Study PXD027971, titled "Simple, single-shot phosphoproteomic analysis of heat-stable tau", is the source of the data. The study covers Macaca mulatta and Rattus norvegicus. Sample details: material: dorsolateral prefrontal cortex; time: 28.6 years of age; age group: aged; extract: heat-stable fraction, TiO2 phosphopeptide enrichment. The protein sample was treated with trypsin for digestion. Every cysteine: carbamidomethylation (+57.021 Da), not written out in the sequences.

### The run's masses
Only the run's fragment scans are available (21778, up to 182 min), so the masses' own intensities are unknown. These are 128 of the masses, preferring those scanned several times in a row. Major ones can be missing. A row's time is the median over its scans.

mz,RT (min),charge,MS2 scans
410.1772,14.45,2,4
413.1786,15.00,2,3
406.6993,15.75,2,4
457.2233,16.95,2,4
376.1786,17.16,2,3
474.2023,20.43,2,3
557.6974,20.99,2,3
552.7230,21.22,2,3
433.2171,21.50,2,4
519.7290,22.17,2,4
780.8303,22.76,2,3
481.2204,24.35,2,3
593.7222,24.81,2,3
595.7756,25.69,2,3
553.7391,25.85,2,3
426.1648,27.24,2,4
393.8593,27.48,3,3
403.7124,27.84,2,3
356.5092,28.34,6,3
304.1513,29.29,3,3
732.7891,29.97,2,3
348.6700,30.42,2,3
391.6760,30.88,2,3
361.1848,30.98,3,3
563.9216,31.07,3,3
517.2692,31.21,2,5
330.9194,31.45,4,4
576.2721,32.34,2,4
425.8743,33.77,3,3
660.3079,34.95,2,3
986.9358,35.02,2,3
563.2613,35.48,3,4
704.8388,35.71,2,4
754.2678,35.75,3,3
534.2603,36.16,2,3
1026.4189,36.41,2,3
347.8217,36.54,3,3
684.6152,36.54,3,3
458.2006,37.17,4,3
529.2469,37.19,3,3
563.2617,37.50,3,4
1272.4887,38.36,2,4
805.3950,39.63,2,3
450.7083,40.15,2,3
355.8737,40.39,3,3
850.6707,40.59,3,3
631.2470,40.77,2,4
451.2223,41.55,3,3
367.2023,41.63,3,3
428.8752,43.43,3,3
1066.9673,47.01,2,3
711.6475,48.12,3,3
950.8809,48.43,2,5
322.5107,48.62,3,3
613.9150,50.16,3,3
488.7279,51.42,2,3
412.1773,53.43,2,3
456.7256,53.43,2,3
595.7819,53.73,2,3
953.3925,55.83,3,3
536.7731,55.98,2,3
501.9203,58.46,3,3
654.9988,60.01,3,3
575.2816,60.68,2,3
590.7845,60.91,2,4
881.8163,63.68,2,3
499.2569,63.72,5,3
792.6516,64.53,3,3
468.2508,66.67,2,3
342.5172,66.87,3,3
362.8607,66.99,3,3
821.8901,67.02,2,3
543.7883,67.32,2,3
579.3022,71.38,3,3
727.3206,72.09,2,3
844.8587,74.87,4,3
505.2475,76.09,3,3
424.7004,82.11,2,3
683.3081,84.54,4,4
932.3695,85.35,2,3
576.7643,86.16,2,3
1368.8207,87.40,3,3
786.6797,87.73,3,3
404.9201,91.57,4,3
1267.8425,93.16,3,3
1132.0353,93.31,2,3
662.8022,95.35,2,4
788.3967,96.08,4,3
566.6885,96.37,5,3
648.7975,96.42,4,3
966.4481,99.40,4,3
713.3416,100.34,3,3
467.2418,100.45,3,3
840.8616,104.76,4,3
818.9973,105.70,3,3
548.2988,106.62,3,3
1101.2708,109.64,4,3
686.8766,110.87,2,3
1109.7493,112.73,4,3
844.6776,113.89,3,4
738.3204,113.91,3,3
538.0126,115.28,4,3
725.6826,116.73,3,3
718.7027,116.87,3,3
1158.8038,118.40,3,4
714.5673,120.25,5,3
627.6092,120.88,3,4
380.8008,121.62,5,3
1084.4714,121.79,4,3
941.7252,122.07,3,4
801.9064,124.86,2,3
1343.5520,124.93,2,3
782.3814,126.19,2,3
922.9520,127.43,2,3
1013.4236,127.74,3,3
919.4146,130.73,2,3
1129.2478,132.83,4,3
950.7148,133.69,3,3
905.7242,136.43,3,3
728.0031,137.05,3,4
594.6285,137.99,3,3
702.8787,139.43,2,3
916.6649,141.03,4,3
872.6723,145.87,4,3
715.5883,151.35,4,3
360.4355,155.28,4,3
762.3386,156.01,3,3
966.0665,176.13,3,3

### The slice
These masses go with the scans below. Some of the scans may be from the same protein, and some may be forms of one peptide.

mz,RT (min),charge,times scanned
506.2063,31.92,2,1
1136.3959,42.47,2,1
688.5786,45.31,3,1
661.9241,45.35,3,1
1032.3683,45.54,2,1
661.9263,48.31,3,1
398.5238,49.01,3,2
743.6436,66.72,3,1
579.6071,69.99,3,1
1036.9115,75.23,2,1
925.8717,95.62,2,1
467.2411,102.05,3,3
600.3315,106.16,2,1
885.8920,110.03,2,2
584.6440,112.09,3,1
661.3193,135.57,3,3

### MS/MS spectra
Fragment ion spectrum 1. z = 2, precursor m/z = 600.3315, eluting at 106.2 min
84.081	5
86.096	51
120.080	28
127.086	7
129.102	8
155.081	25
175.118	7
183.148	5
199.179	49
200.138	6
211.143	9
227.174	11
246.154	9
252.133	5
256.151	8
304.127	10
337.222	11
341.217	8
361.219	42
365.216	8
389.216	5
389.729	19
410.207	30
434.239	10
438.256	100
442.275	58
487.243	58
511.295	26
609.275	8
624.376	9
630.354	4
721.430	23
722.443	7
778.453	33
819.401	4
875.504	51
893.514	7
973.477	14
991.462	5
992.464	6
Peptide: LIPGPLS(ph)PVAR - secure, 99%
Fragment matches: 175.118 = y1 +R, 246.154 = y2 +A, 442.275 = y4 +PV, 609.275 = y5 +S(ph), 819.401 = y7 +PL, 410.207 = y7²⁺, 973.477 = y9 +PG, 487.243 = y9²⁺, 227.174 = b2 +LI, 511.295 = y5-H3PO4, 256.151 = y5-H3PO4²⁺, 624.376 = y6-H3PO4, 721.430 = y7-H3PO4, 361.219 = y7-H3PO4²⁺, 778.453 = y8-H3PO4, 389.729 = y8-H3PO4²⁺, 875.504 = y9-H3PO4, 438.256 = y9-H3PO4²⁺, 199.179 = a2, 127.086 = int PG-CO, 155.081 = int PG, 183.148 = int IP-CO, 211.143 = int IP, 252.133 = int PGP, 365.216 = int IPGP, 86.096 = imm(L/I)

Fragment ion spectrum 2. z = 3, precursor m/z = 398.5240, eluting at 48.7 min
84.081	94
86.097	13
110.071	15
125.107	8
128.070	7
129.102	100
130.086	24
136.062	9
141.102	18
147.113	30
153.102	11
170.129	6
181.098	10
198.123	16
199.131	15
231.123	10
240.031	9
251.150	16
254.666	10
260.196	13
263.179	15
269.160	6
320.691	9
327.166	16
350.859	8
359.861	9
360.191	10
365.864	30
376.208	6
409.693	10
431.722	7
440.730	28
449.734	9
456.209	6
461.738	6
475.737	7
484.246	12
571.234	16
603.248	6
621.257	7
Peptide: S(ph)KEEDKHLK - secure, 99%
Fragment matches: 147.113 = y1 +K, 260.196 = y2 +L, 199.131 = y3²⁺ +H, 263.179 = y4²⁺ +K, 320.691 = y5²⁺ +D, 449.734 = y7²⁺ +EE, 129.102 = y1-H2O, 130.086 = y1-NH3, 254.666 = y4-NH3²⁺, 376.208 = y6-H2O²⁺, 440.730 = y7-H2O²⁺, 198.123 = b2-H3PO4, 327.166 = b3-H3PO4, 456.209 = b4-H3PO4, 571.234 = b5-H3PO4, 365.864 = precursor-H3PO4³⁺, 251.150 = int HL, 84.081 = imm(K-NH3), 86.097 = imm(L/I), 110.071 = imm(H)

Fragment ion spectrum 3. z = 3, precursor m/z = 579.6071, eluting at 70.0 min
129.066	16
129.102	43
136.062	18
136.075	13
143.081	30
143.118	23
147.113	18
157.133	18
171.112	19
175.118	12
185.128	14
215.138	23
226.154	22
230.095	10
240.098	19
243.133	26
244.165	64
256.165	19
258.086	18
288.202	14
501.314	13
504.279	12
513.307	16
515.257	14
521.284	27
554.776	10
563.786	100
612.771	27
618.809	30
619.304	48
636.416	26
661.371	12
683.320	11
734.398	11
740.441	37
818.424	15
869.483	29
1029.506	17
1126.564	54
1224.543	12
Peptide: AALEQPCEGS(ph)LTRPK - probable, 95%
Fragment matches: 147.113 = y1 +K, 244.165 = y2 +P, 501.314 = y4 +TR, 1224.543 = y10, 612.771 = y10²⁺, 143.081 = b2 +AA, 256.165 = b3 +L, 129.102 = y1-H2O, 226.154 = y2-H2O, 740.441 = y7-H3PO4, 869.483 = y8-H3PO4, 1029.506 = y9-H3PO4, 515.257 = y9-H3PO4²⁺, 1126.564 = y10-H3PO4, 563.786 = y10-H3PO4²⁺, 157.133 = int AL-CO, 185.128 = int AL, 215.138 = int LT, 243.133 = int LE

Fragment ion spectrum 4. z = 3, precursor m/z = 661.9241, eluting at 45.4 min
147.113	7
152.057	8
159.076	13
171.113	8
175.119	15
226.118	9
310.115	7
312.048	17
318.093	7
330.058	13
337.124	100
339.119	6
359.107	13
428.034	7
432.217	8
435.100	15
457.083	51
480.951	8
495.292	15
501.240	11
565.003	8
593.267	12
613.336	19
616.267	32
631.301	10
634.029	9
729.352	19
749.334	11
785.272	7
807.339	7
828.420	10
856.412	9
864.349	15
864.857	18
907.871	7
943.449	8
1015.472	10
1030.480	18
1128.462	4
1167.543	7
Peptide: ASDDSNEHSDVIDS(ph)QER - secure, 99%
Fragment matches: 175.119 = y1 +R, 432.217 = y3 +QE, 1128.462 = y9, 159.076 = b2 +AS, 501.240 = y4-H3PO4, 616.267 = y5-H3PO4, 729.352 = y6-H3PO4, 828.420 = y7-H3PO4, 943.449 = y8-H3PO4, 1030.480 = y9-H3PO4, 1167.543 = y10-H3PO4, 749.334 = y13-H3PO4²⁺, 864.349 = y15-H3PO4²⁺, 907.871 = y16-H3PO4²⁺, 318.093 = int SDD, 864.857 = y15-H3PO4²⁺ 13C

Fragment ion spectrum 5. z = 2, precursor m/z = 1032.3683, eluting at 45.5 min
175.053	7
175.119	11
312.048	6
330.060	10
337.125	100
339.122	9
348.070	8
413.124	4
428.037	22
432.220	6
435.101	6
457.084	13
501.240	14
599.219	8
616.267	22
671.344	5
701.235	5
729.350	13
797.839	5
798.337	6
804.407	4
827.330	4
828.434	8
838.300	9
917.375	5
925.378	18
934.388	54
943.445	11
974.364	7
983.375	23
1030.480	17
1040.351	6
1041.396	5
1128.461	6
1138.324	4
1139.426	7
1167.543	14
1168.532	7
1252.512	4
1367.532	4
Relative to scan 4, the neutral mass is about 79.97 Da heavier. The peaks in common include that scan's y1, y3 and y9.
Peptide: ASDDS(ph)NEHSDVIDS(ph)QER - uncertain, 60%; or AS(ph)DDSNEHSDVIDS(ph)QER - uncertain, 40%
The peaks do not settle the modification site.
Fragment matches under the best match: 175.119 = y1 +R, 432.220 = y3 +QE, 599.219 = y4 +S(ph), 827.330 = y6 +ID, 1128.461 = y9 +SDV, 838.300 = y13²⁺, 1138.324 = b10, 501.240 = y4-H3PO4, 616.267 = y5-H3PO4, 729.350 = y6-H3PO4, 943.445 = y8-H3PO4, 1030.480 = y9-H3PO4, 1167.543 = y10-H3PO4, 701.235 = b7-H3PO4, 1040.351 = b10-H3PO4, 1139.426 = b11-H3PO4, 1252.512 = b12-H3PO4, 1367.532 = b13-H3PO4, 983.375 = precursor-H3PO4²⁺

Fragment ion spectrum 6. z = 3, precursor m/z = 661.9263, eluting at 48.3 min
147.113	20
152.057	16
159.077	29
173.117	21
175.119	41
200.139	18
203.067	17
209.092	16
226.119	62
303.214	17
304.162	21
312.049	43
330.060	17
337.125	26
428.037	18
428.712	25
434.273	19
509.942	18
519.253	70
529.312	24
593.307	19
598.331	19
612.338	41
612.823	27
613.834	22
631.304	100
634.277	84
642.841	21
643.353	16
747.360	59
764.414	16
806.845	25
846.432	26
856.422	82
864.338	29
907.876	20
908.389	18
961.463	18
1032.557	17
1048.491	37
Peptide: ASDDS(ph)NEHSDVIDSQER - probable, 95%
Fragment matches: 175.119 = y1 +R, 304.162 = y2 +E, 519.253 = y4 +SQ, 634.277 = y5 +D, 747.360 = y6 +I, 846.432 = y7 +V, 961.463 = y8 +D, 1048.491 = y9 +S, 159.077 = b2 +AS, 806.845 = y14-H3PO4²⁺, 907.876 = y16-H3PO4²⁺

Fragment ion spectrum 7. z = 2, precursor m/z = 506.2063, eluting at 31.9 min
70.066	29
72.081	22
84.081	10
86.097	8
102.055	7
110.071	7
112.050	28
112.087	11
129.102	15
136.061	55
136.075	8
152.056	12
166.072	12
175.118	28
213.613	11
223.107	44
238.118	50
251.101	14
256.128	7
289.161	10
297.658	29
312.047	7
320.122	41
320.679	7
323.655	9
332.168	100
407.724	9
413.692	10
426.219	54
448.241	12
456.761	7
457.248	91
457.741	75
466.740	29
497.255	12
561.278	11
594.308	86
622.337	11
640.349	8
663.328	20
Peptide: SYS(ph)PAHNR - secure, 99%
Fragment matches: 175.118 = y1 +R, 289.161 = y2 +N, 426.219 = y3 +H, 497.255 = y4 +A, 594.308 = y5 +P, 297.658 = y5²⁺, 251.101 = b2 +SY, 663.328 = y6-H3PO4, 332.168 = y6-H3PO4²⁺, 320.122 = b3-H3PO4, 223.107 = a2, 70.066 = imm(P), 110.071 = imm(H), 112.087 = imm(R-NH3), 136.075 = imm(Y)

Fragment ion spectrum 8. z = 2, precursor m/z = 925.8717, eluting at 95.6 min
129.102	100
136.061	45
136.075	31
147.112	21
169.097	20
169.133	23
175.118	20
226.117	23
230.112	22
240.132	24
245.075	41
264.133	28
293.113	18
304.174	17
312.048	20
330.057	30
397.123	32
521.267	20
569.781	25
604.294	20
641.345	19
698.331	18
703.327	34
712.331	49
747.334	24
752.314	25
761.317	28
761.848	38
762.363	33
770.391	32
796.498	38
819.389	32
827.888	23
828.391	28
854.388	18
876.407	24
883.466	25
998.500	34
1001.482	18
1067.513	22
Peptide: FRISHELDS(ph)ASS(ph)EVN - uncertain, 45%; or FRISHELDS(ph)AS(ph)SEVN - uncertain, 45%; or FRISHELDSAS(ph)S(ph)EVN - outside chance, 5%
The peaks do not settle the modification site.
Fragment matches under the best match: 304.174 = b2 +FR, 641.345 = b5 +ISH, 770.391 = b6 +E, 883.466 = b7 +L, 998.500 = b8 +D, 1067.513 = b9-H3PO4, 569.781 = b10-H3PO4²⁺, 761.317 = b13-H3PO4²⁺

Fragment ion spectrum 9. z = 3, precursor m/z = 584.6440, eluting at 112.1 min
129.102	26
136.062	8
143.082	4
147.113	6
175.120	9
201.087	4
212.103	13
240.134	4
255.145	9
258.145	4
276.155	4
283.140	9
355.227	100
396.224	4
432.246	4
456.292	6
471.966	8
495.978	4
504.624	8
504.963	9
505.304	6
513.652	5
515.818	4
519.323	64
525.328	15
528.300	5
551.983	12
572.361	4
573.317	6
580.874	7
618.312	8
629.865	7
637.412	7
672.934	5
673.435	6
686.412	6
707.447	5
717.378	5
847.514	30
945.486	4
Peptide: AAS(ph)ALLLRS(ph)PRLPAR - secure, 99%
Fragment matches: 175.120 = y1 +R, 456.292 = y4 +LPA, 355.227 = y6²⁺ +PR, 573.317 = y9²⁺ +LRS(ph), 629.865 = y10²⁺ +L, 686.412 = y11²⁺ +L, 143.082 = b2 +AA, 580.874 = y10-H3PO4²⁺, 637.412 = y11-H3PO4²⁺, 672.934 = y12-H3PO4²⁺, 212.103 = b3-H3PO4, 283.140 = b4-H3PO4, 396.224 = b5-H3PO4, 945.486 = b9-H3PO4, 551.983 = precursor-H3PO4³⁺, 673.435 = y12-H3PO4²⁺ 13C

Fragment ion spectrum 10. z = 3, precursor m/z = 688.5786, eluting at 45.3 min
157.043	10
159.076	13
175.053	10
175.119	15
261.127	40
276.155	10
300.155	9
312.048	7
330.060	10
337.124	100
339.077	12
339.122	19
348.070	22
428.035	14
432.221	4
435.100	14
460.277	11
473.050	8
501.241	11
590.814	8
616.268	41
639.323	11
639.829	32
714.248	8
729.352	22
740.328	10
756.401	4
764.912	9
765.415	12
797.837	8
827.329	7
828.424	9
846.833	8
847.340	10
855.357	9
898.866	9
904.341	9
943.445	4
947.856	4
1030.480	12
Relative to scan 6, this peptide measures about 79.96 Da heavier. Shared peaks include scan 6's b2 and y1. Moved by the same mass: that scan's y5 to 714.248, y6 to 827.329.
Peptide: ASDDS(ph)NEHSDVIDS(ph)QER - probable, 95%
Fragment matches: 175.119 = y1 +R, 432.221 = y3 +QE, 714.248 = y5 +DS(ph), 827.329 = y6 +I, 159.076 = b2 +AS, 501.241 = y4-H3PO4, 616.268 = y5-H3PO4, 729.352 = y6-H3PO4, 828.424 = y7-H3PO4, 943.445 = y8-H3PO4, 1030.480 = y9-H3PO4, 846.833 = y14-H3PO4²⁺, 904.341 = y15-H3PO4²⁺, 947.856 = y16-H3PO4²⁺, 847.340 = y14-H3PO4²⁺ 13C

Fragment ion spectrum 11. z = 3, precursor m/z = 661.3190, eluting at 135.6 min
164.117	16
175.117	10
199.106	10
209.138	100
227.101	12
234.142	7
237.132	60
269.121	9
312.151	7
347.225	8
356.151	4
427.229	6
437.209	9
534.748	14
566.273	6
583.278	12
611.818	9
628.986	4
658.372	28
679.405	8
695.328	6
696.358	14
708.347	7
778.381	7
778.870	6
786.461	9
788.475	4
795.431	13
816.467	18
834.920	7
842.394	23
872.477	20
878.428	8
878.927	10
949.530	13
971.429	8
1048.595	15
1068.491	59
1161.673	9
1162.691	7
Peptide: KSLS(ph)APLHPEFEEVYR - probable, 95%
Fragment matches: 175.117 = y1 +R, 695.328 = y5, 842.394 = y6 +F, 971.429 = y7 +E, 1068.491 = y8 +P, 534.748 = y8²⁺, 708.347 = y11²⁺ +PLH, 778.381 = y13-H3PO4²⁺, 834.920 = y14-H3PO4²⁺, 878.428 = y15-H3PO4²⁺, 199.106 = b2-NH3, 679.405 = b7-H3PO4, 816.467 = b8-H3PO4, 878.927 = y15-H3PO4²⁺ 13C
Another precursor seems to contribute: HVPGGGSVQIVYKPVDLSK, 3+, precursor 660.70. Ions: 234.142 = y2, 237.132 = b2, 347.225 = y3, 658.372 = y6, 786.461 = y7, 949.530 = y8, 1048.595 = y9, 1161.673 = y10

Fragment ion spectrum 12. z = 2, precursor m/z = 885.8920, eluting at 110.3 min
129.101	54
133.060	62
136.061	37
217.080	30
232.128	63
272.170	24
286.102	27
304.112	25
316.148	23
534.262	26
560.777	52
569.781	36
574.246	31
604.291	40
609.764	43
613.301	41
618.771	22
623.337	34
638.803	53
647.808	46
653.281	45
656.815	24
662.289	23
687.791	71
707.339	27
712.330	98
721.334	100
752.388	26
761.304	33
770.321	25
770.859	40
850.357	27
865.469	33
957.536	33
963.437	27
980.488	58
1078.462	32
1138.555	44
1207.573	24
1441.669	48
Peptide: FRIS(ph)HELDSASSEVN - secure, 99%
Fragment matches: 133.060 = y1 +N, 232.128 = y2 +V, 850.357 = b6, 963.437 = b7 +L, 1078.462 = b8 +D, 618.771 = b10²⁺ +SA, 662.289 = b11²⁺ +S, 770.321 = b13²⁺ +SE, 623.337 = b5-H3PO4, 865.469 = b7-H3PO4, 980.488 = b8-H3PO4, 534.262 = b9-H3PO4²⁺, 574.246 = b9-H2O²⁺, 1138.555 = b10-H3PO4, 569.781 = b10-H3PO4²⁺, 609.764 = b10-H2O²⁺, 613.301 = b11-H3PO4²⁺, 653.281 = b11-H2O²⁺, 656.815 = b12-H3PO4²⁺, 1441.669 = b13-H3PO4, 721.334 = b13-H3PO4²⁺, 217.080 = int SE, 286.102 = int SSE-H2O, 304.112 = int SSE, 316.148 = int LDS

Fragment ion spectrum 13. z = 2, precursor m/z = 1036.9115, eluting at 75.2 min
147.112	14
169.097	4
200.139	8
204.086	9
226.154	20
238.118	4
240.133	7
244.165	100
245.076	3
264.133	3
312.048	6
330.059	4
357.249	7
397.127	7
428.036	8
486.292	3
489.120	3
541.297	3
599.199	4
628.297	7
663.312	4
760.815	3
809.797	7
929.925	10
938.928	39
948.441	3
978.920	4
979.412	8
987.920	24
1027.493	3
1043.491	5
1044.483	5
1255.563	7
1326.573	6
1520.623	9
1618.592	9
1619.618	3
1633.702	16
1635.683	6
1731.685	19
Peptide: T(ph)ASETRSEGS(ph)EYEEIPK - outside chance, 25%; or T(ph)ASETRS(ph)EGSEYEEIPK - outside chance, 25%; or TAS(ph)ETRSEGS(ph)EYEEIPK - outside chance, 5%; or TAS(ph)ETRS(ph)EGSEYEEIPK - outside chance, 5%; or something unlisted - uncertain, 40%
The peaks do not settle the modification site.
Fragment matches under the best match: 147.112 = y1 +K, 244.165 = y2 +P, 357.249 = y3 +I, 486.292 = y4 +E, 226.154 = y2-H2O, 628.297 = b6-H3PO4, 1618.592 = b14-H3PO4, 809.797 = b14-H3PO4²⁺, 1731.685 = b15-H3PO4, 987.920 = precursor-H3PO4²⁺

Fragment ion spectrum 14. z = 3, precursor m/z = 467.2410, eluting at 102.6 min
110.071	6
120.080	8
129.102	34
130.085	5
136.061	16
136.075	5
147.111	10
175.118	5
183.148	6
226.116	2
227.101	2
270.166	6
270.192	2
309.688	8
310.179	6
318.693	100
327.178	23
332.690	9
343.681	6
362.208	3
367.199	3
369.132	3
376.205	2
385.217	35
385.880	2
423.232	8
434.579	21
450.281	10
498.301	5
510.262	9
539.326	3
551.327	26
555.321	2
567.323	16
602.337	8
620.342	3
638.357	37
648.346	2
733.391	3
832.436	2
Peptide: RIDIS(ph)PSTFRK - probable, 90%; or RIDISPS(ph)TFRK - outside chance, 5%
The peaks do not settle the modification site.
Fragment matches under the best match: 147.111 = y1 +K, 450.281 = y3 +FR, 551.327 = y4 +T, 638.357 = y5 +S, 270.192 = b2 +RI, 385.217 = b3 +D, 498.301 = b4 +I, 129.102 = y1-H2O, 130.085 = y1-NH3, 620.342 = y5-H2O, 567.323 = b5-H3PO4, 332.690 = b6-H3PO4²⁺, 376.205 = b7-H3PO4²⁺, 434.579 = precursor-H3PO4³⁺, 120.080 = imm(F)

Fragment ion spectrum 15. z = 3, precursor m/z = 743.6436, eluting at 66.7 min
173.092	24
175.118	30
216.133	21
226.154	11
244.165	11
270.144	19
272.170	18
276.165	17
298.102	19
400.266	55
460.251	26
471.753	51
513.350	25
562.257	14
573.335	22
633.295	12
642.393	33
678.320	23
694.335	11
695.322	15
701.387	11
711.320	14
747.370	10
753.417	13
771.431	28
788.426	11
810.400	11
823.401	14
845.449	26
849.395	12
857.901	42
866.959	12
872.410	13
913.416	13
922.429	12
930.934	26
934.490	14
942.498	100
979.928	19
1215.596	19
Peptide: TAS(ph)ETRS(ph)EGSEYEEIPKR - outside chance, 20%; or TAS(ph)ETRSEGS(ph)EYEEIPKR - outside chance, 20%; or TASETRS(ph)EGS(ph)EYEEIPKR - outside chance, 15%; or TASET(ph)RS(ph)EGSEYEEIPKR - outside chance, 10%; or something unlisted - outside chance, 35%
The peaks do not settle the modification site.
Fragment matches under the best match: 175.118 = y1 +R, 400.266 = y3 +PK, 513.350 = y4 +I, 642.393 = y5 +E, 771.431 = y6 +E, 934.490 = y7 +Y, 173.092 = b2 +TA, 753.417 = y6-H2O, 979.928 = y16-H3PO4²⁺

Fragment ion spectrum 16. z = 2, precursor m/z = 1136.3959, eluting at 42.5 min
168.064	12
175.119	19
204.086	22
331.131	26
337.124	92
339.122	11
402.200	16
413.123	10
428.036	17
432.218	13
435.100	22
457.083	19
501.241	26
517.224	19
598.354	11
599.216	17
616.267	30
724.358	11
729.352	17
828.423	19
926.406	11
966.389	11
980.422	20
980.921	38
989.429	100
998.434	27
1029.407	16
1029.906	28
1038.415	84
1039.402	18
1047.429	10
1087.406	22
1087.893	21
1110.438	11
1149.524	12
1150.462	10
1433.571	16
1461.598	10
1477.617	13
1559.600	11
Peptide: KASDDS(ph)NEHS(ph)DVIDS(ph)QER - favoured, 75%; or something unlisted - outside chance, 25%
Fragment matches: 175.119 = y1 +R, 432.218 = y3 +QE, 599.216 = y4 +S(ph), 926.406 = y7 +VID, 402.200 = b4, 517.224 = b5 +D, 501.241 = y4-H3PO4, 616.267 = y5-H3PO4, 729.352 = y6-H3PO4, 828.423 = y7-H3PO4, 1110.438 = y9-H3PO4, 966.389 = b9-H3PO4, 1087.406 = precursor-H3PO4²⁺

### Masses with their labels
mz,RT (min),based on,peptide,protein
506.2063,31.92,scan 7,SYS(ph)PAHNR,THRAP3
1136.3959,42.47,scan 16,KASDDS(ph)NEHS(ph)DVIDS(ph)QER (uncertain),"SPP1, if the peptide is right"
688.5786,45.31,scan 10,ASDDS(ph)NEHSDVIDS(ph)QER,SPP1
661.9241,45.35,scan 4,ASDDSNEHSDVIDS(ph)QER,SPP1
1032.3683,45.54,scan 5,ASDDS(ph)NEHSDVIDS(ph)QER (site uncertain),SPP1
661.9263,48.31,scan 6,ASDDS(ph)NEHSDVIDSQER,SPP1
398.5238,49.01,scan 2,S(ph)KEEDKHLK,SPP1
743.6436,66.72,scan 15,TAS(ph)ETRS(ph)EGSEYEEIPKR (only a guess),"PRRC2A, if the peptide is right"
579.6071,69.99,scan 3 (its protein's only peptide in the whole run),AALEQPCEGS(ph)LTRPK,Cplx2 (rests on one peptide)
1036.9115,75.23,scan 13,T(ph)ASETRSEGS(ph)EYEEIPK (only a guess),"PRRC2A, if the peptide is right"
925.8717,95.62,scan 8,FRISHELDS(ph)ASS(ph)EVN (site uncertain),SPP1
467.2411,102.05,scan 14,RIDIS(ph)PSTFRK (site uncertain),THRAP3
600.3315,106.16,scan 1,LIPGPLS(ph)PVAR,PRRC2A
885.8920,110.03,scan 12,FRIS(ph)HELDSASSEVN,SPP1
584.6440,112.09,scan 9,AAS(ph)ALLLRS(ph)PRLPAR,ISCU
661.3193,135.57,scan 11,KSLS(ph)APLHPEFEEVYR,CCDC92

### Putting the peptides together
- Scans 2, 4, 5, 6, 8, 10 and 12: 3 peptides of Osteopontin isoform a (SPP1, F7F5M6). These scans cover residues 250-266 and 291-314 of its 314 residues. Scan 16 may belong here too.
- Scans 7 and 14: 2 peptides of Thyroid hormone receptor-associated protein 3 (THRAP3, A0A5F8ADF5). These scans cover residues 53-60 and 678-688 of its 955 residues.